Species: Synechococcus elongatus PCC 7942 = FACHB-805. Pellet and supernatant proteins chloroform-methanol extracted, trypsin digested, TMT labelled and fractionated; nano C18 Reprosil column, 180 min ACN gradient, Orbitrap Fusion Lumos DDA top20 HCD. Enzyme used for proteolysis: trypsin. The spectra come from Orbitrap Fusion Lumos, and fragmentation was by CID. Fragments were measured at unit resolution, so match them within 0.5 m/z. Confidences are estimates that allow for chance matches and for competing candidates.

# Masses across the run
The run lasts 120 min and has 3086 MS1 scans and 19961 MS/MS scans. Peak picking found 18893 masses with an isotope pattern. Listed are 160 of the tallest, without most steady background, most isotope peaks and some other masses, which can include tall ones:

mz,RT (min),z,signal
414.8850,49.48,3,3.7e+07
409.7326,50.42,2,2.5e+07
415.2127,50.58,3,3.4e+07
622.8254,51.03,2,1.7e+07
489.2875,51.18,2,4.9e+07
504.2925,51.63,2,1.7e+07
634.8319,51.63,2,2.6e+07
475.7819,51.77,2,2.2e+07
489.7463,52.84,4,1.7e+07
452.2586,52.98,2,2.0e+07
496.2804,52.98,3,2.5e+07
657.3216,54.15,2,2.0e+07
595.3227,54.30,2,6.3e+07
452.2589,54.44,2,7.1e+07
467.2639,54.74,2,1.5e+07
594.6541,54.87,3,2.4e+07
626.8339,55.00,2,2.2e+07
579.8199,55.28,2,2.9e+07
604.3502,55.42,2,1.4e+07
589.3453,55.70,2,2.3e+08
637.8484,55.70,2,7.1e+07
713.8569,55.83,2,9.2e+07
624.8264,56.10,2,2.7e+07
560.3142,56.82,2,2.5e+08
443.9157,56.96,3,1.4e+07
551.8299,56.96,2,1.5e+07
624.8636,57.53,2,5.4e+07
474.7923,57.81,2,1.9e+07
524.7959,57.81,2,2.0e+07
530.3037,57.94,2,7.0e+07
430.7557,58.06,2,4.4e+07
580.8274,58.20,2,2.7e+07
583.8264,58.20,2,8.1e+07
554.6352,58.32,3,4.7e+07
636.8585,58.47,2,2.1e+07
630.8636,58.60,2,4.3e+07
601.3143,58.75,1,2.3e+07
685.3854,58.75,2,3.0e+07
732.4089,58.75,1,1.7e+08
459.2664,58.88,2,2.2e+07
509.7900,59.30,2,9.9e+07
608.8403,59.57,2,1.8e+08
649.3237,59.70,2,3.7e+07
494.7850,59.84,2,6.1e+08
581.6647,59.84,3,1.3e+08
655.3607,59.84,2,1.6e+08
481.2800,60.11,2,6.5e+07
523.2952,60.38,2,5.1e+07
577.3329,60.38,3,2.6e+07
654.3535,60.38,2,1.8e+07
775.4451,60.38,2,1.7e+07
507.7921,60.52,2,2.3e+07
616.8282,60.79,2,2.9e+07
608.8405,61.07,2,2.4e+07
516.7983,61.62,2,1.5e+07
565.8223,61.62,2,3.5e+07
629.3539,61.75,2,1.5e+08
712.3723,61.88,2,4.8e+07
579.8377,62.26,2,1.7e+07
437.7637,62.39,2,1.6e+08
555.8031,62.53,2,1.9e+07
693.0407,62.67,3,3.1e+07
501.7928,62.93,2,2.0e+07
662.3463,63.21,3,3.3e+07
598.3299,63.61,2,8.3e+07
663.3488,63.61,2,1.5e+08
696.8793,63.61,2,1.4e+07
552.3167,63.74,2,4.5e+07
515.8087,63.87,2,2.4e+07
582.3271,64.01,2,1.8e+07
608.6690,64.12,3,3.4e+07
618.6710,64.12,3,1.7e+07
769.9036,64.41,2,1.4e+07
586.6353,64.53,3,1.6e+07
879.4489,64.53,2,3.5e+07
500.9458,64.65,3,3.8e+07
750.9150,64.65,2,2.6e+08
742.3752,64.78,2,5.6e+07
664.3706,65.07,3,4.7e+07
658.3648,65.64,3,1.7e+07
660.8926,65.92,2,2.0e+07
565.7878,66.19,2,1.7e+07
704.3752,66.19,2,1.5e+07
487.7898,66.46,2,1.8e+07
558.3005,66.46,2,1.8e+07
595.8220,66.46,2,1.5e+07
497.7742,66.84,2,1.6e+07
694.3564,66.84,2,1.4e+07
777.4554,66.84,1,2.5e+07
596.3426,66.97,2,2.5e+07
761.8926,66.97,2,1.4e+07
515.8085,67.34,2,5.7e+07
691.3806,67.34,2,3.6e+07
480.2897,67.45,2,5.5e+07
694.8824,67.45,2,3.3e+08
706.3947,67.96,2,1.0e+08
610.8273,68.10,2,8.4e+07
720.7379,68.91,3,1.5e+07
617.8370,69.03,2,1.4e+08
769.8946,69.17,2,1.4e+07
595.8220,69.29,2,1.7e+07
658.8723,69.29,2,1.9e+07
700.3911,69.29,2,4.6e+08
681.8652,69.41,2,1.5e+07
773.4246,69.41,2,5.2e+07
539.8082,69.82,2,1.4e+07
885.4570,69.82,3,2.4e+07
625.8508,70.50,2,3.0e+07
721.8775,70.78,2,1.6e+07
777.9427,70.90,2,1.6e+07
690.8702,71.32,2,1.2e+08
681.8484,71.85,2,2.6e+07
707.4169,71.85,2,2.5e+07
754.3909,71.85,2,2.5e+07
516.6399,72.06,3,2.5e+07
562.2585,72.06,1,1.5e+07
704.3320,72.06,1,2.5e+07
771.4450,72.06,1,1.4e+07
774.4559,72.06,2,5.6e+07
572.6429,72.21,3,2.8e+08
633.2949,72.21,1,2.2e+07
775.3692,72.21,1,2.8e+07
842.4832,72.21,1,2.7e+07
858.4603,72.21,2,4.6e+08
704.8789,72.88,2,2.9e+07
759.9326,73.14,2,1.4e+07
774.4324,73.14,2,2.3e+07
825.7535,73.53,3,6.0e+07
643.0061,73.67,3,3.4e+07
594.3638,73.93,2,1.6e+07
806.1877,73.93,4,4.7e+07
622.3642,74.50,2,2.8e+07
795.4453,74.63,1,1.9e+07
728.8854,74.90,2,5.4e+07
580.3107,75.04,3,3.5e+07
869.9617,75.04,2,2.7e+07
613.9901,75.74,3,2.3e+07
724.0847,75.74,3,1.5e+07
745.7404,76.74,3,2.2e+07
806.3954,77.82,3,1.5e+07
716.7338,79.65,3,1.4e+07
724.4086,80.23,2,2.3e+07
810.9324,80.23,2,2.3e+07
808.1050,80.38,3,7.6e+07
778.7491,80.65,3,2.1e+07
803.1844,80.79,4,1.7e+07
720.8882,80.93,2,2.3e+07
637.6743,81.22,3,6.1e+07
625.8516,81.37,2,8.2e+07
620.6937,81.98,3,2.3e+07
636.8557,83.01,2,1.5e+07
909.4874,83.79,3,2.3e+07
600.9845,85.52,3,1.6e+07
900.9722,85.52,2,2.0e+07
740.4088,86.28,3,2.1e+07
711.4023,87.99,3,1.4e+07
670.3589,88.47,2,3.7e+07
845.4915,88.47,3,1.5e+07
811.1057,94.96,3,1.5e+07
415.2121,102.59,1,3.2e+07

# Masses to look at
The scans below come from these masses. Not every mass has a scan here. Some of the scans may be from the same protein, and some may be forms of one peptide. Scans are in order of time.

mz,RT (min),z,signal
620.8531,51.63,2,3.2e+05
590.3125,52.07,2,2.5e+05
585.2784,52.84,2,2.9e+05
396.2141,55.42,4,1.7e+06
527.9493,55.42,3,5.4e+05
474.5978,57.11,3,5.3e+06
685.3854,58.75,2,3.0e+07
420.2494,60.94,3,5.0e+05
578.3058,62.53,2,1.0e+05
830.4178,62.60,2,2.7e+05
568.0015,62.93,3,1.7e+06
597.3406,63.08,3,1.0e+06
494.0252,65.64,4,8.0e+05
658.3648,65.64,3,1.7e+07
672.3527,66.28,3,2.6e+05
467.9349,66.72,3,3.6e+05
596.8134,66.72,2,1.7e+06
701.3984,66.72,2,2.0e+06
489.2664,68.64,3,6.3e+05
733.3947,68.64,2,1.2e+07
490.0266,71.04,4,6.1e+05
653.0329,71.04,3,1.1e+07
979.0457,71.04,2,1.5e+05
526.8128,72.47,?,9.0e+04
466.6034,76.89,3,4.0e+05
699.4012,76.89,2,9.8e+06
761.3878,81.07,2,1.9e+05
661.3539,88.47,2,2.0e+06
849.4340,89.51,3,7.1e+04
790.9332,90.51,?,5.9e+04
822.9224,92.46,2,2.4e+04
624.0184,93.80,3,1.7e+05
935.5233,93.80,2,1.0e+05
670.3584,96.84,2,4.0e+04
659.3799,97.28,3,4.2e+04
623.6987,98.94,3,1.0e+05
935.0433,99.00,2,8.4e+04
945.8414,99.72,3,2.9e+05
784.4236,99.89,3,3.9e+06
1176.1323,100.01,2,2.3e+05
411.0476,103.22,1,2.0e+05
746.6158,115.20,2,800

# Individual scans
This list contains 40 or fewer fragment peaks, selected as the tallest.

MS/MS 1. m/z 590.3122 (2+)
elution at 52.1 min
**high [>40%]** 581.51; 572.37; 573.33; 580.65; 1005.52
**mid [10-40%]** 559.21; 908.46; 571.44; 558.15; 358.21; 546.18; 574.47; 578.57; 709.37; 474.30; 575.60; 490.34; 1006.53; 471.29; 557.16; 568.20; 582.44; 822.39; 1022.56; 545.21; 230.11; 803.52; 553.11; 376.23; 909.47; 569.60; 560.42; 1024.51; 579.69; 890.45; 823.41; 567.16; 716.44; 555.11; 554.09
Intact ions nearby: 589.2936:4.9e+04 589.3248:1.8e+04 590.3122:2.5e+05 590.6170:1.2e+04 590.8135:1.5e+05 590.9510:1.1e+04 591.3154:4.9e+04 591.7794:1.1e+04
Peak assignments: b1 = 358.21 | b2 = 471.29 | prec-H2O++ = 581.51 | y7 = 709.37 | b5 = 716.44 | b6 = 803.52 | y8 = 822.39 | b7 = 890.45 | b8 = 1005.52 | b8 13C = 1006.53
Possible peptides:
1. (tmt)-QISASSSN(deam)R - confident
Source protein: 3-isopropylmalate dehydratase large subunit (leuC, Q31LZ1)

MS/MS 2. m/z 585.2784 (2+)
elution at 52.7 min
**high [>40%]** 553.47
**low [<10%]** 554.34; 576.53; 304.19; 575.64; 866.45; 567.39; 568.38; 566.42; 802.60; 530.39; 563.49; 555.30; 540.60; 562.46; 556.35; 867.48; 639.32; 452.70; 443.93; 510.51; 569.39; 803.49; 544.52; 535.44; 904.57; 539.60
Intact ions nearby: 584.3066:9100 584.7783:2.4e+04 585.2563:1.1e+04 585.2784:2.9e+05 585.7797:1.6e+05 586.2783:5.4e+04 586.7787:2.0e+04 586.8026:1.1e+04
Peak assignments: no assignments
Possible peptides: no reliable match

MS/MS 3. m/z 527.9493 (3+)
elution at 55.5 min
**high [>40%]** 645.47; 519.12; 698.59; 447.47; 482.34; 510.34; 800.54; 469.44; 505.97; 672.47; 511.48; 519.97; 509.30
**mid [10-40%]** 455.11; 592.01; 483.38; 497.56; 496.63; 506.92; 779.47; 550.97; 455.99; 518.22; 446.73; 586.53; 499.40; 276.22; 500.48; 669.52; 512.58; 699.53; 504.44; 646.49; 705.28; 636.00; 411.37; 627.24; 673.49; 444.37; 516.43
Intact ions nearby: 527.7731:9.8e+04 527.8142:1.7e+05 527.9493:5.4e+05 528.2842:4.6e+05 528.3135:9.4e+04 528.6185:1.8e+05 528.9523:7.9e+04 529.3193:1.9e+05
Peak assignments: y3 = 411.37 | a2 = 444.37 | b6++ = 469.44 | y4 = 482.34 | b7++ = 550.97 | b8++ = 586.53 | b9++ = 636.00 | y5 = 645.47 | y5 13C = 646.49 | b4 = 672.47 | b4 13C = 673.49 | b5 = 800.54
Possible peptides:
1. (tmt)-ELAEQHYAVHR - confident
Source protein: Nucleoside diphosphate kinase (ndk, P50590)

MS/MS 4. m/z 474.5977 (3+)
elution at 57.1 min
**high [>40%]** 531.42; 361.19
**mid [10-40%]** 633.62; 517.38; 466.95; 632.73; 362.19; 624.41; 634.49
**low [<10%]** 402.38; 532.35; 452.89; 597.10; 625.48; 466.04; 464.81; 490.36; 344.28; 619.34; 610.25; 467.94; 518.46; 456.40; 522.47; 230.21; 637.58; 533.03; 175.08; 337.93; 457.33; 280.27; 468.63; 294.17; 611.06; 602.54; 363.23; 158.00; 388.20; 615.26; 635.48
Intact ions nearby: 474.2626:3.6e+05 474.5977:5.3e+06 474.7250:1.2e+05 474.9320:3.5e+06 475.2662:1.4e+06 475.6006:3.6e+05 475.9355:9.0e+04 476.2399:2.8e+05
Peak assignments: y2-NH3 = 344.28 | y2 = 361.19 | y2 13C = 362.19 | b3++ = 402.38 | b4++ = 466.95 | y3 = 490.36 | b5++ = 531.42 | y4 = 619.34 | b6++ = 624.41
Possible peptides:
1. (tmt)-K(tmt)SEEEWR - confident
Source protein: Peptide methionine sulfoxide reductase MsrB (msrB, Q31L49)

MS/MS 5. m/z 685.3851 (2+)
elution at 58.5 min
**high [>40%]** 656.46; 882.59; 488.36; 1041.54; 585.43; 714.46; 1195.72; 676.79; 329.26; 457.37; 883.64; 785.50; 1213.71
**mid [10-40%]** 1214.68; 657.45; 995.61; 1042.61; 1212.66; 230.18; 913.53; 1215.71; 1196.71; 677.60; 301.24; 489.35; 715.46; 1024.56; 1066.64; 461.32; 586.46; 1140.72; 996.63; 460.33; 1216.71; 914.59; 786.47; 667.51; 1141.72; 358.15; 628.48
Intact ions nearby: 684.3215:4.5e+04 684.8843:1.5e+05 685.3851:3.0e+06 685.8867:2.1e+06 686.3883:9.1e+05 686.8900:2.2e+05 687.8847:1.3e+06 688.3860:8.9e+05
Peak assignments: a1 = 301.24 | b1 = 329.26 | y3-NH3 or y6++ = 358.15 | b2 = 457.37 | y4 = 488.36 | y4 13C = 489.35 | b3 = 585.43 | b3 13C = 586.46 | a4 = 628.48 | b4 = 656.46 | b4 13C = 657.45 | prec-H2O++ = 676.79 | y6 = 714.46 | y6 13C = 715.46 | y7 = 785.50 | y7 13C = 786.47 | b6 = 882.59 | b6 13C = 883.64 | y8 = 913.53 | y8 13C = 914.59 | b7 = 995.61 | b7 13C = 996.63 | y9-NH3 = 1024.56 | y9 = 1041.54 | y9 13C = 1042.61 | b8 = 1066.64 | b9 = 1195.72 | b9 13C = 1196.71
Possible peptides:
1. (tmt)-VQQAPEIAER - confident
Source protein: Nitrilase-like (Synpcc7942_2358, Q31KN1)

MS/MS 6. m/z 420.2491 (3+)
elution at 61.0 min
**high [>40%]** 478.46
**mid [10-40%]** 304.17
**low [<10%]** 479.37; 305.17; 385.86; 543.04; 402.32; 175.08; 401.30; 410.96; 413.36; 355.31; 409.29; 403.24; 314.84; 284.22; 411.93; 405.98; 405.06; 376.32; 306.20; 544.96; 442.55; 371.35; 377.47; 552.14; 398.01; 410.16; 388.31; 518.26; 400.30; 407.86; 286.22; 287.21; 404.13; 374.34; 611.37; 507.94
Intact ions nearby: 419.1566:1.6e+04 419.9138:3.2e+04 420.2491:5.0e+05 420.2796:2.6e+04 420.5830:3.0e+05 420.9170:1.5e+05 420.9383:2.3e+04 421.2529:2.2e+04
Peak assignments: y1 = 175.08 | y2 = 304.17 | b3++ = 314.84 | y3-H2O = 401.30 | b6++ = 478.46 | b7++ = 543.04
Possible peptides:
1. (tmt)-RLEIVDER - confident
Source protein: Uncharacterized protein (SEA0010, Q935Y6)

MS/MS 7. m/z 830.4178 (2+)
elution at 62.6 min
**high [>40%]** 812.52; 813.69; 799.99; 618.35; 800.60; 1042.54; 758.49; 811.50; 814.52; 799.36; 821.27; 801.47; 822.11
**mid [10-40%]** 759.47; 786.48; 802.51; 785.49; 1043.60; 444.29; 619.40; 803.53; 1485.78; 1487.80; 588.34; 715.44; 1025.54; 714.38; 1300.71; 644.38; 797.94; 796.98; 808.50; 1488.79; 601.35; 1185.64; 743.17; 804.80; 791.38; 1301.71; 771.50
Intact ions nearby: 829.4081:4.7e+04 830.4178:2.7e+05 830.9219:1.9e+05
Peak assignments: y5 = 601.35 | b3 = 618.35 | b3 13C = 619.40 | y6 = 714.38 | y7 = 801.47 | prec-H2O++ = 821.27 | y9-NH3 = 1025.54 | y9 = 1042.54 | y9 13C = 1043.60 | y11-NH3 = 1300.71 | y11-NH3 13C = 1301.71 | b11 = 1485.78
Possible peptides:
1. (tmt)-LC(cam)DQLSIHSSDR - fairly confident
Source protein: Glycine--tRNA ligase beta subunit (glyS, Q31SB9)

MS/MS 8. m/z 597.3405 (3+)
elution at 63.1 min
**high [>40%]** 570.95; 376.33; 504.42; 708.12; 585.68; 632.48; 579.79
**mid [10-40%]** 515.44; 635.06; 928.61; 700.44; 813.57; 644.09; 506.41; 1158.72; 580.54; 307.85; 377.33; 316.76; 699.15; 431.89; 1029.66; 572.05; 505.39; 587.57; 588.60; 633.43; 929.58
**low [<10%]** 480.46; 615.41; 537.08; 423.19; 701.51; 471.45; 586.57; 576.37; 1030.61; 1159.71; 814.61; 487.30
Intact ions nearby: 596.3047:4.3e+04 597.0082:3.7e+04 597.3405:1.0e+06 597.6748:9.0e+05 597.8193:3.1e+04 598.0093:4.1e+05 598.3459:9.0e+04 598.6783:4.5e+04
Peak assignments: y3++ = 316.76 | y1 = 376.33 | y1 13C = 377.33 | y5++ = 431.89 | b2 = 471.45 | y6-H2O++ = 480.46 | y2-NH3 = 487.30 | y2 = 504.42 | y2 13C = 505.39 | b7-H2O++ = 506.41 | b7++ = 515.44 | y7-H2O++ = 537.08 | b8-H2O++ = 570.95 | b8++ = 579.79 | y3-NH3 = 615.41 | y3 = 632.48 | y3 13C = 633.43 | b9-H2O++ = 635.06 | b9++ = 644.09 | b10-H2O++ = 699.15 | b4 = 700.44 | b4 13C = 701.51 | b10++ = 708.12 | b5 = 813.57 | b5 13C = 814.61 | b6 = 928.61 | b6 13C = 929.58 | b7 = 1029.66 | b7 13C = 1030.61 | b8 = 1158.72 | b8 13C = 1159.71
Possible peptides:
1. (tmt)-LQTQLDTEQQK(tmt) - confident
Source protein: Secretion protein HlyD (Synpcc7942_1399, Q31NE0)

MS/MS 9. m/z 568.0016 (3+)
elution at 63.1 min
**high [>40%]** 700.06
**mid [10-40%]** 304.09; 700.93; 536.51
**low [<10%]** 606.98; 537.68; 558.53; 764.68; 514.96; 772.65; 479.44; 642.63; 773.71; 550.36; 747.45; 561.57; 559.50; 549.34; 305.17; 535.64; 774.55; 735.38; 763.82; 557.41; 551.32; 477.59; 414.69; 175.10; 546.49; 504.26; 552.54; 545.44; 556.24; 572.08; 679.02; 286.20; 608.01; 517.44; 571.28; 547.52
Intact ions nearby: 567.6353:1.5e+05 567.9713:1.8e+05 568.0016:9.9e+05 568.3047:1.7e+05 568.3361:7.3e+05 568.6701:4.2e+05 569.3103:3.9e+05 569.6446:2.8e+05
Peak assignments: y1 = 175.10 | y2-H2O = 286.20 | y2 = 304.09 | b5++ = 514.96 | y10++ = 558.53 | b7++ = 606.98 | b8++ = 642.63 | b9++ = 700.06 | b10++ = 764.68
Possible peptides:
1. (tmt)-K(tmt)LQEAIAADER - confident
Source protein: DUF3318 domain-containing protein (Synpcc7942_0710, Q31QC7)

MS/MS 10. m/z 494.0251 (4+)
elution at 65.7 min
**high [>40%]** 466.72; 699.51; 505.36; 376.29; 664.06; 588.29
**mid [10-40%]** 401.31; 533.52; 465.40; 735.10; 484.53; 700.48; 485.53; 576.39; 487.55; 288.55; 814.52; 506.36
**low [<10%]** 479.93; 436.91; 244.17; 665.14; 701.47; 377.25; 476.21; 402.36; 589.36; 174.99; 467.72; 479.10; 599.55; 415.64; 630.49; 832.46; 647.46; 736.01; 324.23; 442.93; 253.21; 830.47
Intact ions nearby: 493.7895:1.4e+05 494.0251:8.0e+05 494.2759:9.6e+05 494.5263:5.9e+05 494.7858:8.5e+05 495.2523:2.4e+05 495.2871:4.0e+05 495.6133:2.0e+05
Peak assignments: y2++ = 253.21 | y4++ = 324.23 | y1 = 376.29 | y1 13C = 377.25 | y2 = 505.36 | y2 13C = 506.36 | y3 = 576.39 | b9++ = 599.55 | y4-NH3 = 630.49 | b10++ = 664.06 | b11++ = 699.51 | b12++ = 735.10
Possible peptides:
1. (tmt)-EHLAM(ox)VGLTEAAEK(tmt) - fairly confident
Source protein: Bicarbonate transport ATP-binding protein CmpD (cmpD, Q55108)

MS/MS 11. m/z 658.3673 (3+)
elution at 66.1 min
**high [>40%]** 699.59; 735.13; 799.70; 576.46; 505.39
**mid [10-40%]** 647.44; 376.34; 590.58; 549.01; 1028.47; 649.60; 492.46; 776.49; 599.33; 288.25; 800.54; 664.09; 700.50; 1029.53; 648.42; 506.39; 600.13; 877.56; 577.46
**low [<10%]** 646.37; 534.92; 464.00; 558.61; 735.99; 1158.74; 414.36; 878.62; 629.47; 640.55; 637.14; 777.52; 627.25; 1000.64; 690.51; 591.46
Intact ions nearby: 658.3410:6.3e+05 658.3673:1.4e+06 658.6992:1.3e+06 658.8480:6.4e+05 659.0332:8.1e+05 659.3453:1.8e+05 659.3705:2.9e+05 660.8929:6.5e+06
The same neutral mass as scan 10, at another charge and at about the same time. Recurring here: scan 10's b9++, b10++, b11++, b12++, y1, y2 and y3.
Peak assignments: y1 = 376.34 | b5++ = 414.36 | b6++ = 464.00 | b7++ = 492.46 | y2 = 505.39 | y2 13C = 506.39 | b8++ = 549.01 | y3 = 576.46 | y3 13C = 577.46 | b9-H2O++ = 590.58 | b9++ = 599.33 | y4-H2O = 629.47 | y4 = 647.44 | y4 13C = 648.42 | b10++ = 664.09 | b11-H2O++ = 690.51 | b11++ = 699.59 | b12++ = 735.13 | y5 = 776.49 | y5 13C = 777.52 | b13++ = 799.70 | y6 = 877.56 | y6 13C = 878.62
Possible peptides:
1. (tmt)-EHLAM(ox)VGLTEAAEK(tmt) - confident
Source protein: Bicarbonate transport ATP-binding protein CmpD (cmpD, Q55108)

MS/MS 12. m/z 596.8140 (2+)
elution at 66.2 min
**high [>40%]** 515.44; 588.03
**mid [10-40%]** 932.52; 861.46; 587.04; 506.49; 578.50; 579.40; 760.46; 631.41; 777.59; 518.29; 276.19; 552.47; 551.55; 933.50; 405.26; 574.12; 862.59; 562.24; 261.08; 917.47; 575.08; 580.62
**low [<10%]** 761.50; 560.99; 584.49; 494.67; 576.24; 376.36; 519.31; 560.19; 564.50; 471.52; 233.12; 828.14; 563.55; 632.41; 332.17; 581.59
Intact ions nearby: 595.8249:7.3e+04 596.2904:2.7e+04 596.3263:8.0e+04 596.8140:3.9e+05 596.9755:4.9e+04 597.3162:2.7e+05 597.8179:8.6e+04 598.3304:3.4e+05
Peak assignments: a2 = 233.12 | b2 = 261.08 | y2 = 276.19 | b3 = 332.17 | y3 = 405.26 | y9-H2O++ = 506.49 | y9++ = 515.44 | y4 = 518.29 | y4 13C = 519.31 | b5 = 562.24 | prec-H2O++ = 588.03 | y5 = 631.41 | y5 13C = 632.41 | y6 = 760.46 | y6 13C = 761.50 | y7 = 861.46 | y7 13C = 862.59 | b8 = 917.47 | y8 = 932.52 | y8 13C = 933.50
Possible peptides:
1. YPATELLETR - confident
Source protein: Nitroreductase (Synpcc7942_1659, Q31MN0)

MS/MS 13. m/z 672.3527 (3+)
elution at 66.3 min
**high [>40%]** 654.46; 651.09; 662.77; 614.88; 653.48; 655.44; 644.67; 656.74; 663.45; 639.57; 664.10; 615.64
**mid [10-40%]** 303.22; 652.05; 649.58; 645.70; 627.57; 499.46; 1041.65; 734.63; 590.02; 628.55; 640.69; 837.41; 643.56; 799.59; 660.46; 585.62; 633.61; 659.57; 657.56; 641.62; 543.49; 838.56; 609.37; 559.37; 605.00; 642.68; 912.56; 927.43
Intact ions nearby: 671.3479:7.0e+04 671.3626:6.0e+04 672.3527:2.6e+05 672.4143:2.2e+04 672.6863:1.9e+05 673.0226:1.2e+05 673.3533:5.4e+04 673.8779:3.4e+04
Peak assignments: y9-H2O++ = 543.49 | b8++ = 590.02 | b9++ = 633.61 | y11++ = 644.67 | y5 = 663.45 | b11++ = 734.63 | b5 = 799.59 | y7 = 837.41 | b6 = 912.56 | b7 = 1041.65
Possible peptides:
1. (tmt)-QQELALEHSSDLM(ox)IR - confident
Source protein: Diguanylate cyclase/phosphodiesterase (Synpcc7942_0816, Q31Q21)

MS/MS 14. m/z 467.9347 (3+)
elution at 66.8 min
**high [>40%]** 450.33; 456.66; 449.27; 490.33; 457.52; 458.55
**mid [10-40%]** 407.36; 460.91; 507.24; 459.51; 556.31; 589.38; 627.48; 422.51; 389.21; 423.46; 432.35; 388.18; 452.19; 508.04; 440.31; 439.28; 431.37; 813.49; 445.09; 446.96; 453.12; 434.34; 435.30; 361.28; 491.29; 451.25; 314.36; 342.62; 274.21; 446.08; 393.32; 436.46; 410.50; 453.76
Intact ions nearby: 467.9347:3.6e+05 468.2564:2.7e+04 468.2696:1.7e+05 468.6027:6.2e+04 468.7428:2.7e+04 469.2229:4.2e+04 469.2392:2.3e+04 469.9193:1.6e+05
Peak assignments: y2 = 274.21 | y7++ = 388.18 | y3 = 389.21 | b7++ = 407.36 | b8++ = 456.66 | y4 = 490.33 | y4 13C = 491.29 | b9++ = 507.24 | b4 = 556.31 | y5 = 589.38 | b5 = 627.48 | b7 = 813.49
Possible peptides:
1. (tmt)-AAAIAGEVTDVR - confident
Source protein: 3-isopropylmalate dehydratase large subunit (leuC, Q31LZ1)

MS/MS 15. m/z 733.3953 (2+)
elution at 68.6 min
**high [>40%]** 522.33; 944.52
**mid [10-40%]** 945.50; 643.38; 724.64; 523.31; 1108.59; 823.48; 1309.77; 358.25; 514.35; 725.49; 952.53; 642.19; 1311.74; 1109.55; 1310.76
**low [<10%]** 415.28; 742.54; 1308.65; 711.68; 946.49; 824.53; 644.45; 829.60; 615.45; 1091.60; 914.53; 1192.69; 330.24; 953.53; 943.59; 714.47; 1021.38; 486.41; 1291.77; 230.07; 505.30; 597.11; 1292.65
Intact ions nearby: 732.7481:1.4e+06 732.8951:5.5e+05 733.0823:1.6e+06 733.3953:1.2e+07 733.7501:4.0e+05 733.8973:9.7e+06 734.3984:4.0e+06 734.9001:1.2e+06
Peak assignments: a1 = 330.24 | b1 = 358.25 | b2 = 415.28 | a3 = 486.41 | y4-NH3 = 505.30 | b3 = 514.35 | y4 = 522.33 | y4 13C = 523.31 | a4 = 615.45 | b4 = 643.38 | b4 13C = 644.45 | a5 = 714.47 | prec-H2O++ = 724.64 | b5 = 742.54 | y7 = 823.48 | y7 13C = 824.53 | b6 = 829.60 | b7 = 944.52 | b7 13C = 945.50 | y8 = 952.53 | y8 13C = 953.53 | y10 = 1108.59 | y10 13C = 1109.55 | b9 = 1192.69 | b10 = 1291.77 | b10 13C = 1292.65
Possible peptides:
1. (tmt)-QGVEVSDFTVR - confident
Source protein: Glycine--tRNA ligase beta subunit (glyS, Q31SB9)

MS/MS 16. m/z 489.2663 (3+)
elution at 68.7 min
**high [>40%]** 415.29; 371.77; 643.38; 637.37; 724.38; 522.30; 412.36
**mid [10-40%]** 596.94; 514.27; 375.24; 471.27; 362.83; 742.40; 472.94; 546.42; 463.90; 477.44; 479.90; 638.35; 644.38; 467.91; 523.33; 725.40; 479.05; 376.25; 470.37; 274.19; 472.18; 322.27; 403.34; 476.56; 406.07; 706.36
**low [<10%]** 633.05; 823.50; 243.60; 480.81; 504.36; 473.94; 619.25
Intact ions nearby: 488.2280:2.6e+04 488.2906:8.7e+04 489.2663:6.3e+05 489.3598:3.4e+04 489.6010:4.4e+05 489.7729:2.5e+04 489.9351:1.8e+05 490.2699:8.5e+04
Same neutral mass as scan 15, at another charge and at about the same time. Recurring here: scan 15's b3, b4, b5, y4 and y7.
Peak assignments: y2 = 274.19 | y6++ or b5-H2O++ = 362.83 | b5++ = 371.77 | y3 = 375.24 | y7++ = 412.36 | b2 or b6++ = 415.29 | b7-H2O++ = 463.90 | b7++ = 472.94 | b3 = 514.27 | y4 = 522.30 | y4 13C = 523.33 | b9++ = 596.94 | y5 = 637.37 | y5 13C = 638.35 | b4 = 643.38 | b4 13C = 644.38 | y6 = 724.38 | y6 13C = 725.40 | b5 = 742.40 | y7 = 823.50
Possible peptides:
1. (tmt)-QGVEVSDFTVR - confident
Source protein: Glycine--tRNA ligase beta subunit (glyS, Q31SB9)

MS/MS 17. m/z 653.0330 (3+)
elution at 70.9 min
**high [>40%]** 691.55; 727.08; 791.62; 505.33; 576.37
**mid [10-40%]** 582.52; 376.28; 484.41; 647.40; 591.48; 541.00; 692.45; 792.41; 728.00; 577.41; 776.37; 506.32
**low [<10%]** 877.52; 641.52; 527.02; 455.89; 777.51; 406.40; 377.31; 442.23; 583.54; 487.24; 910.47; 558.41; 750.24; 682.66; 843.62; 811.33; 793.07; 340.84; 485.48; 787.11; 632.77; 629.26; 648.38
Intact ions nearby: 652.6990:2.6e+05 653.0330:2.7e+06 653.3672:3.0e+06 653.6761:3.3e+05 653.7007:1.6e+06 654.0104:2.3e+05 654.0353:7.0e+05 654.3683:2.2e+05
Against scan 10, the neutral mass is about 15.99 Da lighter. Recurring here: that scan's y1, y2 and y3. Shifted by that mass, divided by the ion's charge: that scan's b9++ to 591.48, b11++ to 691.55, b12++ to 727.08.
Peak assignments: b4++ = 340.84 | y1 = 376.28 | y1 13C = 377.31 | b5++ = 406.40 | b6++ = 455.89 | b7++ = 484.41 | y2 = 505.33 | y2 13C = 506.32 | b8++ = 541.00 | y3-H2O = 558.41 | y3 = 576.37 | y3 13C = 577.41 | b9-H2O++ = 582.52 | b9++ = 591.48 | y4 = 647.40 | y4 13C = 648.38 | b11++ = 691.55 | b12++ = 727.08 | y5 = 776.37 | y5 13C = 777.51 | b13++ = 791.62 | b5 = 811.33 | y6 = 877.52 | b6 = 910.47
Possible peptides:
1. (tmt)-EHLAMVGLTEAAEK(tmt) - confident
Source protein: Bicarbonate transport ATP-binding protein CmpD (cmpD, Q55108)

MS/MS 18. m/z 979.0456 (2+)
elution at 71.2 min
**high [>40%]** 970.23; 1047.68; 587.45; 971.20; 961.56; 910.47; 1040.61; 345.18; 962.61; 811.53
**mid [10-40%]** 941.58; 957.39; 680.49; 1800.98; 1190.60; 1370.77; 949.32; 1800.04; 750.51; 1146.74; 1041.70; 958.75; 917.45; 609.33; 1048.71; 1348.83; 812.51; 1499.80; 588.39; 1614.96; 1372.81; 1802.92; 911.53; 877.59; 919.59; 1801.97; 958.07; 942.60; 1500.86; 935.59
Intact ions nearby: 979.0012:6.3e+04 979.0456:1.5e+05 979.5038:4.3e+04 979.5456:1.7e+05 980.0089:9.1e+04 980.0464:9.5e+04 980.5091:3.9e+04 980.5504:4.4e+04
Same neutral mass as scan 17, in a different charge state and at about the same time. The peaks in common include that scan's b5, b6 and y6.
Peak assignments: b3 = 609.33 | b4 = 680.49 | b5 = 811.53 | b5 13C = 812.51 | y6 = 877.59 | b6 = 910.47 | b6 13C = 911.53 | prec-H2O++ = 970.23 | y8 = 1047.68 | y8 13C = 1048.71 | y9 = 1146.74 | y11 = 1348.83
Possible peptides:
1. (tmt)-EHLAMVGLTEAAEK(tmt) - fairly confident
Source protein: Bicarbonate transport ATP-binding protein CmpD (cmpD, Q55108)

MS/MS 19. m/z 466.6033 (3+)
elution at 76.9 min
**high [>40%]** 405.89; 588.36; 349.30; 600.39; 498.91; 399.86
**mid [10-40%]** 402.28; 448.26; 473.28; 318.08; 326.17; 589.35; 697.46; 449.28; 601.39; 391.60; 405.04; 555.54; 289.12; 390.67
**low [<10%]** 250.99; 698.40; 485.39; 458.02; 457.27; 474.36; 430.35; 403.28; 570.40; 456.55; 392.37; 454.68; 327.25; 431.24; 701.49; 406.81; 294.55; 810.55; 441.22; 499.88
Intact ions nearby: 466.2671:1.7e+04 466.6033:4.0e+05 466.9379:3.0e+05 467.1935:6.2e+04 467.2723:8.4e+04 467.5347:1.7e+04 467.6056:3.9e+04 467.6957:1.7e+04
Peak assignments: y2 = 289.12 | b5++ = 349.30 | y7-H2O++ = 390.67 | y7++ = 399.86 | y3 = 402.28 | y3 13C = 403.28 | b6++ = 405.89 | y4 = 473.28 | y4 13C = 474.36 | b3 = 485.39 | b8++ = 498.91 | b9++ = 555.54 | y5 = 588.36 | y5 13C = 589.35 | b4 = 600.39 | b4 13C = 601.39 | b5 = 697.46 | b5 13C = 698.40 | y6 = 701.49 | b6 = 810.55
Possible peptides:
1. (tmt)-AIADPLDALNR - confident
Source protein: Glycine--tRNA ligase beta subunit (glyS, Q31SB9)

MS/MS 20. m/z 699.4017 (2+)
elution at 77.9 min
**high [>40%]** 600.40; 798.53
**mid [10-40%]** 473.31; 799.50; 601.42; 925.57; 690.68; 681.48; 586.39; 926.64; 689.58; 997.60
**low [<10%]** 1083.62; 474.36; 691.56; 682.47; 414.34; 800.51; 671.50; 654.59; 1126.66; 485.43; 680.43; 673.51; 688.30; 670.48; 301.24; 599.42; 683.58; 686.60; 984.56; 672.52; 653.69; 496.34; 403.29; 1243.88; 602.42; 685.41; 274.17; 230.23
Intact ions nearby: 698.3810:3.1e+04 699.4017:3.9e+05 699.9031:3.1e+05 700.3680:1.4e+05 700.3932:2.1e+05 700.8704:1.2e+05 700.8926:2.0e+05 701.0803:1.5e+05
The same neutral mass as scan 19, at another charge. Recurring here: scan 19's b3, b4 and y4.
Peak assignments: b1 = 301.24 | b2 = 414.34 | y4 = 473.31 | y4 13C = 474.36 | b3 = 485.43 | b4 = 600.40 | b4 13C = 601.42 | b5-NH3 = 680.43 | prec-H2O++ = 690.68 | y7 = 798.53 | y7 13C = 799.50 | b7 = 925.57 | b7 13C = 926.64 | y9 = 984.56
Possible peptides:
1. (tmt)-AIADPLDALNR - confident
Source protein: Glycine--tRNA ligase beta subunit (glyS, Q31SB9)

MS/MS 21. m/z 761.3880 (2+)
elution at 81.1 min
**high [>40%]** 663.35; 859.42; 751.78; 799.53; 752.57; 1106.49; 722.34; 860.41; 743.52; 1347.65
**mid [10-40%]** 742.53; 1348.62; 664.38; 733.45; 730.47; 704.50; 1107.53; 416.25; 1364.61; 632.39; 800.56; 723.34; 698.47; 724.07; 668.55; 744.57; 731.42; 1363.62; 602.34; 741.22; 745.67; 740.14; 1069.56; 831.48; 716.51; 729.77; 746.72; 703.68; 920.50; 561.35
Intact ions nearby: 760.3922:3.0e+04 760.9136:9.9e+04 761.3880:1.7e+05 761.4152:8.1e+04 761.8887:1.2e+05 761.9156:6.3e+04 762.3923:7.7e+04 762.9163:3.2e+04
Peak assignments: b1 = 416.25 | b2 = 602.34 | y5 = 663.35 | y5 13C = 664.38 | b3 = 730.47 | a4 = 831.48 | b4 = 859.42 | b4 13C = 860.41 | y7 = 920.50 | b6 = 1069.56 | y8 = 1106.49 | y8 13C = 1107.53 | b8 = 1347.65 | b8 13C = 1348.62
Possible peptides:
1. (tmt)-WWQEPLYDR - confident
Source protein: Glycosyltransferase RgtA/B/C/D-like domain-containing protein (Synpcc7942_0809, Q31Q28)

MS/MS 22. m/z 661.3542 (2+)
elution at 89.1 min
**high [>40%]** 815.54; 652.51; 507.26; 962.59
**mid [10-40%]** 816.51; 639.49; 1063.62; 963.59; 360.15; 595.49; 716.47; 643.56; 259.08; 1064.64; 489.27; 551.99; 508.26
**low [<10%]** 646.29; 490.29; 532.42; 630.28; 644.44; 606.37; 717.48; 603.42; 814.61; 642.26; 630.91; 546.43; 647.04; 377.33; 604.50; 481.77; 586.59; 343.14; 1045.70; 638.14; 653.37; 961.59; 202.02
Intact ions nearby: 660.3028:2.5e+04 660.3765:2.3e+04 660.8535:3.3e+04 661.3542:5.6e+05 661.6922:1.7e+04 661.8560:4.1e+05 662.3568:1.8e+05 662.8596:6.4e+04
Peak assignments: y2 = 202.02 | y3 = 259.08 | y4-NH3 = 343.14 | y4 = 360.15 | b1 = 377.33 | y5-H2O = 489.27 | y5 = 507.26 | y5 13C = 508.26 | b3 = 603.42 | y6 = 606.37 | prec-H2O++ = 652.51 | b4 = 716.47 | b4 13C = 717.48 | b5 = 815.54 | b5 13C = 816.51 | b6 = 962.59 | b6 13C = 963.59 | b7-H2O = 1045.70 | b7 = 1063.62 | b7 13C = 1064.64
Possible peptides:
1. (tmt)-FPELVFTGS(-h2o)N - fairly confident
Source protein: Probable small ribosomal subunit protein cS23 (mut3G, O05161)

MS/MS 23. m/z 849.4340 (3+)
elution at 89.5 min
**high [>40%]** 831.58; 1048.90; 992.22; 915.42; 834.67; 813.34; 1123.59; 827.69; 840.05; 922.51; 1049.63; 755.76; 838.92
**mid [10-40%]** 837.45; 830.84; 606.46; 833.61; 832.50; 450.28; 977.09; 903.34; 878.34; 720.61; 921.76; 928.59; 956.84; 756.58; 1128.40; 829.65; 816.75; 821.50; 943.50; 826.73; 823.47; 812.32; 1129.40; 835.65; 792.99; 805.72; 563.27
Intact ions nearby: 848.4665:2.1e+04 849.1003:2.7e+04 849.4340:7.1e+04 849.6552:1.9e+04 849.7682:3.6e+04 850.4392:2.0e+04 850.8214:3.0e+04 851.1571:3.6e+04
Peak assignments: y3 = 450.28 | y4 = 563.27 | b10++ = 606.46 | b12++ = 720.61 | b13++ = 755.76 | b14++ = 812.32 | y7 = 922.51 | a7 = 928.59 | b16++ = 956.84 | b17++ = 992.22 | b18++ = 1048.90 | b19++ = 1128.40
Possible peptides:
1. (tmt)-AHYLAGNLAAIDALC(cam)QALC(cam)DR at M+1 - leaning
Source protein: Cobaltochelatase (cobN, A0A0H3K2Z3), if the peptide is right

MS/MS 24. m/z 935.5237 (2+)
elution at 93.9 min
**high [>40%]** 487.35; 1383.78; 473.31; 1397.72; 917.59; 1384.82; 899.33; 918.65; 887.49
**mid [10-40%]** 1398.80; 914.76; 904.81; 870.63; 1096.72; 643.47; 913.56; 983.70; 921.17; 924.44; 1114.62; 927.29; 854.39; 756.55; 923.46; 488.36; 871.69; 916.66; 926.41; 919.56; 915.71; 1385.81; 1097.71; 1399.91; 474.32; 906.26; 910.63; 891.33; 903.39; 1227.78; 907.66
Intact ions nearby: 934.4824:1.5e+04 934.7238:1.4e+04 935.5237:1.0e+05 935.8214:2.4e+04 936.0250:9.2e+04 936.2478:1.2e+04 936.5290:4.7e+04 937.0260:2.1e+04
Peak assignments: y4 = 473.31 | y4 13C = 474.32 | b3 = 487.35 | b3 13C = 488.36 | b5 = 643.47 | b6 = 756.55 | b7 = 870.63 | b7 13C = 871.69 | y7 = 887.49 | prec-H2O++ = 926.41 | b8 = 983.70 | b9 = 1096.72 | b9 13C = 1097.71 | y9 = 1114.62 | y10 = 1227.78 | y12 = 1383.78 | y12 13C = 1384.82 | b11 = 1397.72 | b11 13C = 1398.80
Possible peptides:
1. (tmt)-AAN(deam)GVLNILWDGQLR - confident
Source protein: Glycine--tRNA ligase beta subunit (glyS, Q31SB9)

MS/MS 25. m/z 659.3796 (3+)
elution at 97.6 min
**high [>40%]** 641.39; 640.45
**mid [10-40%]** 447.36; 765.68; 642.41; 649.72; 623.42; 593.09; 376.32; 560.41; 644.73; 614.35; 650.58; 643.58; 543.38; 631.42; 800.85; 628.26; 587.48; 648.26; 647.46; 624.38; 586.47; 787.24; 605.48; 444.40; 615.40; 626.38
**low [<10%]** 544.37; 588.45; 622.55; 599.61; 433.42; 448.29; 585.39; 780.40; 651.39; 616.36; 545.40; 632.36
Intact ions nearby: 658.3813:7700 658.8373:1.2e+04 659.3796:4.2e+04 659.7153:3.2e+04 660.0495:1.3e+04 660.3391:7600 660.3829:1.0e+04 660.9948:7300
Peak assignments: no assignments
Possible peptides: unassigned

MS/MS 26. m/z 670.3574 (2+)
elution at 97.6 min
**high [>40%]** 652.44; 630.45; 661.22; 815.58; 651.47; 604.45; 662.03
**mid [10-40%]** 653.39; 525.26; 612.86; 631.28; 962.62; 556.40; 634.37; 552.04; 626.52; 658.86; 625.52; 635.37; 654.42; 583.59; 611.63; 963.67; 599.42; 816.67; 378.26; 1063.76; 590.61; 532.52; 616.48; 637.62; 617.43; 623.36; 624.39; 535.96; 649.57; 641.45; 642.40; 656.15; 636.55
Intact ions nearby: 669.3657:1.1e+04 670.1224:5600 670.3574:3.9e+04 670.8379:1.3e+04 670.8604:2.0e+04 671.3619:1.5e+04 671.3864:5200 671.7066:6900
Relative to scan 22, the neutral mass is about 18.01 Da heavier. Shared peaks include that scan's b5, b6 and b7. Shifted by that mass: scan 22's y4 to 378.26, y5 to 525.26.
Peak assignments: y4 = 378.26 | y5 = 525.26 | prec-H2O++ = 661.22 | b5 = 815.58 | b5 13C = 816.67 | b6 = 962.62 | b7 = 1063.76
Possible peptides:
1. (tmt)-FPELVFTGSN - confident
Source protein: Probable small ribosomal subunit protein cS23 (mut3G, O05161)

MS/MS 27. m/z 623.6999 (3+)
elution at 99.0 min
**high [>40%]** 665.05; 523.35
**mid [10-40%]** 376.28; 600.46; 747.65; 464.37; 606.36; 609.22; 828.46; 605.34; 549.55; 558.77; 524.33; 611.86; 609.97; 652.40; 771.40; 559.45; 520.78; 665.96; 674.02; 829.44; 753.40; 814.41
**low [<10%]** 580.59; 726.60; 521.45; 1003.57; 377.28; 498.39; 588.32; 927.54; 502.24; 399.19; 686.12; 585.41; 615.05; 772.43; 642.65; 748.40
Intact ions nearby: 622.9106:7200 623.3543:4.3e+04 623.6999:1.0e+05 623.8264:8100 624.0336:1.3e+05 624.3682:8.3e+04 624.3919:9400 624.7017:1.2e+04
Peak assignments: y1 = 376.28 | y1 13C = 377.28 | y6++ = 498.39 | b7++ = 502.24 | y2 = 523.35 | y2 13C = 524.33 | b8++ = 558.77 | b9-H2O++ = 600.46 | b9++ = 609.22 | y3 = 652.40 | b10-H2O++ = 665.05 | b10++ = 674.02 | y9++ = 686.12 | b11++ = 747.65 | y4 = 753.40 | b7 = 1003.57
Possible peptides:
1. (tmt)-GVLFLDELTEFK(tmt) - confident
Source protein: Mg chelatase-related protein (Synpcc7942_1391, Q31NE8)

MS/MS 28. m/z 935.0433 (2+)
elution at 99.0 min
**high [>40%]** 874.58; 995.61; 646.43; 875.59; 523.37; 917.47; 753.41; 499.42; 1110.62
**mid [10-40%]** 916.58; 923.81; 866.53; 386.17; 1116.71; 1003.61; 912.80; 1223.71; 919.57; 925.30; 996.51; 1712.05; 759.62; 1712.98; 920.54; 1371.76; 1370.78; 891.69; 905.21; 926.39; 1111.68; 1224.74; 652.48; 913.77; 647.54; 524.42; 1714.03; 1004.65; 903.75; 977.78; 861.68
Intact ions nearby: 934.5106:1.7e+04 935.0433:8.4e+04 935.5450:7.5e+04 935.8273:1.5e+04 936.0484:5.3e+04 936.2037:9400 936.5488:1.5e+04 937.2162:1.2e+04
Same neutral mass as scan 27, at another charge and at about the same time. Recurring here: that scan's b7, y2, y3 and y4.
Peak assignments: b2 = 386.17 | b3 = 499.42 | y2 = 523.37 | y2 13C = 524.42 | b4 = 646.43 | b4 13C = 647.54 | y3 = 652.48 | y4 = 753.41 | b5 = 759.62 | y5 = 866.53 | b6 = 874.58 | b6 13C = 875.59 | y6 = 995.61 | y6 13C = 996.51 | b7 = 1003.61 | b7 13C = 1004.65 | y7 = 1110.62 | y7 13C = 1111.68 | b8 = 1116.71 | y8 = 1223.71 | y8 13C = 1224.74 | y9 = 1370.78 | y9 13C = 1371.76
Possible peptides:
1. (tmt)-GVLFLDELTEFK(tmt) - confident
Source protein: Mg chelatase-related protein (Synpcc7942_1391, Q31NE8)

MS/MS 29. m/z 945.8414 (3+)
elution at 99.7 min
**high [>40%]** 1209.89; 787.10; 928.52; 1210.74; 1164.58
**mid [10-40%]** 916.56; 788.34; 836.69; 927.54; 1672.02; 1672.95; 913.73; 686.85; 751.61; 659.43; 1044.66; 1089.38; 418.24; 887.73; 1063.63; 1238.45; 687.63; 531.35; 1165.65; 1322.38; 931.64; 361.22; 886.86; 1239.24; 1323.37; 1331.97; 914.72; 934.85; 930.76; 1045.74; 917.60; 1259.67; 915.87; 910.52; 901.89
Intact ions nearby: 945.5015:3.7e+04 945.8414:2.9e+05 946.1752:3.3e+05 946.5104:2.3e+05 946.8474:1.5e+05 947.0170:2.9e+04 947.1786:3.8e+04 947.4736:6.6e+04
Peak assignments: y3 = 361.22 | y4 = 418.24 | y5 = 531.35 | y6 = 659.43 | b11++ = 751.61 | b12++ = 787.10 | b13++ = 836.69 | b14++ = 886.86 | y8 = 916.56 | y8 13C = 917.60 | b6 = 931.64 | b7 = 1044.66 | b7 13C = 1045.74 | y9 = 1063.63 | b17++ = 1089.38 | y10 = 1164.58 | y10 13C = 1165.65 | b19++ = 1209.89 | b20++ = 1238.45 | b9 = 1259.67 | b22-H2O++ = 1322.38 | b13 = 1672.02 | b13 13C = 1672.95
Possible peptides:
1. (tmt)-QPLESFLSQLEAVTFQEQLGSVR - confident
Source protein: Glycine--tRNA ligase beta subunit (glyS, Q31SB9)

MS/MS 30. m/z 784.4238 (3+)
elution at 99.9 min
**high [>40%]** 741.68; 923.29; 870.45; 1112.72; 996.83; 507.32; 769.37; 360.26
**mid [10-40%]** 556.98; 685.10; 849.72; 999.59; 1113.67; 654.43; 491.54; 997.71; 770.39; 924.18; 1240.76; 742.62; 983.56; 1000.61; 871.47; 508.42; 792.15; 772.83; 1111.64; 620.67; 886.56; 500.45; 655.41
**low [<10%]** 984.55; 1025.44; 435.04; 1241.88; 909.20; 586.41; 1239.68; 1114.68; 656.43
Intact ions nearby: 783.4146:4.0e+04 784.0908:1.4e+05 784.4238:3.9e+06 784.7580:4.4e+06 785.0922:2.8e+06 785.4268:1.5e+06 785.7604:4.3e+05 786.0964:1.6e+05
Peak assignments: y3 = 360.26 | b8++ = 500.45 | y4 = 507.32 | y4 13C = 508.42 | b9++ = 556.98 | y10++ or b10++ = 620.67 | y5 = 654.43 | y5 13C = 655.41 | b5 = 656.43 | b11++ = 685.10 | b12++ = 741.68 | y6 = 769.37 | y6 13C = 770.39 | b13++ = 792.15 | b14++ = 849.72 | y7 = 870.45 | y7 13C = 871.47 | b7 = 886.56 | b15++ = 923.29 | y8 = 983.56 | y8 13C = 984.55 | b16++ = 996.83 | b8 = 999.59 | b8 13C = 1000.61 | b17++ = 1025.44 | y9 = 1111.64 | b9 = 1112.72 | b9 13C = 1113.67 | y10 = 1239.68 | b10 = 1240.76 | b10 13C = 1241.88
Possible peptides:
1. (tmt)-LAGNAETLIQQLTDFFGQR - confident
Source protein: Glycine--tRNA ligase beta subunit (glyS, Q31SB9)

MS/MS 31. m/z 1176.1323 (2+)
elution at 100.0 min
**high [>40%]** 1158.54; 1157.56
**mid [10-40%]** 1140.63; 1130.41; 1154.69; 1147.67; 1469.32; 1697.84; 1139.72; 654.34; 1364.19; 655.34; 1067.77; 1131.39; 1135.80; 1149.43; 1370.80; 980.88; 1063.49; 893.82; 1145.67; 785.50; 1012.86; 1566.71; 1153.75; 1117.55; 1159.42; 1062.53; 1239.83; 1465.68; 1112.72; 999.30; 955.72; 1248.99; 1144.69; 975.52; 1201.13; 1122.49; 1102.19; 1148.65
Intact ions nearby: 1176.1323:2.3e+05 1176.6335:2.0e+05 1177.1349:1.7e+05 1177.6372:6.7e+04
The same neutral mass as scan 30, at another charge and at about the same time. The peaks in common include scan 30's b8, b9 and y5.
Peak assignments: y5 = 654.34 | b6 = 785.50 | b8 = 999.30 | b9 = 1112.72 | y12 = 1465.68 | y13 = 1566.71 | b14 = 1697.84
Possible peptides:
1. (tmt)-LAGNAETLIQQLTDFFGQR - fairly confident
Source protein: Glycine--tRNA ligase beta subunit (glyS, Q31SB9)

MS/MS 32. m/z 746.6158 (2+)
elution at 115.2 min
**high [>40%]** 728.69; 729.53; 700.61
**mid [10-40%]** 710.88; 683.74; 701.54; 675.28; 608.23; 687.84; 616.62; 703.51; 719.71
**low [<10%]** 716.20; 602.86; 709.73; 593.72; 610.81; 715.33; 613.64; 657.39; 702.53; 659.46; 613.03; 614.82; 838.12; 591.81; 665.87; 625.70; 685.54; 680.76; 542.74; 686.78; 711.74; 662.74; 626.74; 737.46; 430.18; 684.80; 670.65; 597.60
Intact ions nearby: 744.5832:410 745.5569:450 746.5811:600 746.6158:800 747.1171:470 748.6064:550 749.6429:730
Peak assignments: no assignments
Possible peptides: no reliable match

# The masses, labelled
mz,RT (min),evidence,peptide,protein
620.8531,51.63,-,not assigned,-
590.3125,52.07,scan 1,(tmt)-QISASSSN(deam)R,leuC
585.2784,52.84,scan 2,not assigned,-
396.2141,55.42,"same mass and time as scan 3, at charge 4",(tmt)-ELAEQHYAVHR,ndk
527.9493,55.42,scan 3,(tmt)-ELAEQHYAVHR,ndk
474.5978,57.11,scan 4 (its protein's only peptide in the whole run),(tmt)-K(tmt)SEEEWR,msrB (rests on one peptide)
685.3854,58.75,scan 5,(tmt)-VQQAPEIAER,Nitrilase-like (Q31KN1)
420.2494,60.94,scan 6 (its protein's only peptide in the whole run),(tmt)-RLEIVDER,Uncharacterized protein (Q935Y6) (rests on one peptide)
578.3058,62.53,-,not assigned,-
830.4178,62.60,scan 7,(tmt)-LC(cam)DQLSIHSSDR,glyS
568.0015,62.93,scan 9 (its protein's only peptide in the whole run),(tmt)-K(tmt)LQEAIAADER,DUF3318 domain-containing protein (Q31QC7) (rests on one peptide)
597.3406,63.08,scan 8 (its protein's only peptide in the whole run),(tmt)-LQTQLDTEQQK(tmt),Secretion protein HlyD (Q31NE0) (rests on one peptide)
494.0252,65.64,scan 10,(tmt)-EHLAM(ox)VGLTEAAEK(tmt),cmpD
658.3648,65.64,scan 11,(tmt)-EHLAM(ox)VGLTEAAEK(tmt),cmpD
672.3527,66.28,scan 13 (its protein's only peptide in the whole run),(tmt)-QQELALEHSSDLM(ox)IR,Diguanylate cyclase/phosphodiesterase (Q31Q21) (rests on one peptide)
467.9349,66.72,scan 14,(tmt)-AAAIAGEVTDVR,leuC
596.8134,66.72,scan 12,YPATELLETR,Nitroreductase (Q31MN0)
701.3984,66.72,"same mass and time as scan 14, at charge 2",(tmt)-AAAIAGEVTDVR,leuC
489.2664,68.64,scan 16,(tmt)-QGVEVSDFTVR,glyS
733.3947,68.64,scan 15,(tmt)-QGVEVSDFTVR,glyS
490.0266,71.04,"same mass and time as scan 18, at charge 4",(tmt)-EHLAMVGLTEAAEK(tmt),cmpD
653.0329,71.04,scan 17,(tmt)-EHLAMVGLTEAAEK(tmt),cmpD
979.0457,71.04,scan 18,(tmt)-EHLAMVGLTEAAEK(tmt),cmpD
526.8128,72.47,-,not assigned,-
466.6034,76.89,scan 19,(tmt)-AIADPLDALNR,glyS
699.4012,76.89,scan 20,(tmt)-AIADPLDALNR,glyS
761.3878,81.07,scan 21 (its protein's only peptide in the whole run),(tmt)-WWQEPLYDR,Glycosyltransferase RgtA/B/C/D-like domain-containing protein (Q31Q28) (rests on one peptide)
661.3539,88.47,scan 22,(tmt)-FPELVFTGS(-h2o)N,mut3G
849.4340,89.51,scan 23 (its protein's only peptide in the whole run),(tmt)-AHYLAGNLAAIDALC(cam)QALC(cam)DR at M+1 (uncertain),"cobN, if the peptide is right (rests on one peptide)"
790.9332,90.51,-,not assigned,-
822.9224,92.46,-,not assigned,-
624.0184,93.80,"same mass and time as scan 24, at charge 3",(tmt)-AAN(deam)GVLNILWDGQLR,glyS
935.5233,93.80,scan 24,(tmt)-AAN(deam)GVLNILWDGQLR,glyS
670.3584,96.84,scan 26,(tmt)-FPELVFTGSN,mut3G
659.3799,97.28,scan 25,not assigned,-
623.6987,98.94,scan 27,(tmt)-GVLFLDELTEFK(tmt),Mg chelatase-related protein (Q31NE8)
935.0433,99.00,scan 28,(tmt)-GVLFLDELTEFK(tmt),Mg chelatase-related protein (Q31NE8)
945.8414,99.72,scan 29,(tmt)-QPLESFLSQLEAVTFQEQLGSVR,glyS
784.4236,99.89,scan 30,(tmt)-LAGNAETLIQQLTDFFGQR,glyS
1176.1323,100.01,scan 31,(tmt)-LAGNAETLIQQLTDFFGQR,glyS
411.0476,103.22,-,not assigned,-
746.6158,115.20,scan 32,not assigned,-

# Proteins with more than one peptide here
- Scans 1 and 14: 2 peptides of 3-isopropylmalate dehydratase large subunit (leuC, Q31LZ1). These scans cover residues 422-430 and 453-464 of its 468 residues.
- Scans 7, 15, 16, 19, 20, 24, 29, 30 and 31: 6 peptides of Glycine--tRNA ligase beta subunit (glyS, Q31SB9). These scans cover residues 95-105, 351-373, 386-397, 497-511, 532-550 and 581-591 of its 728 residues.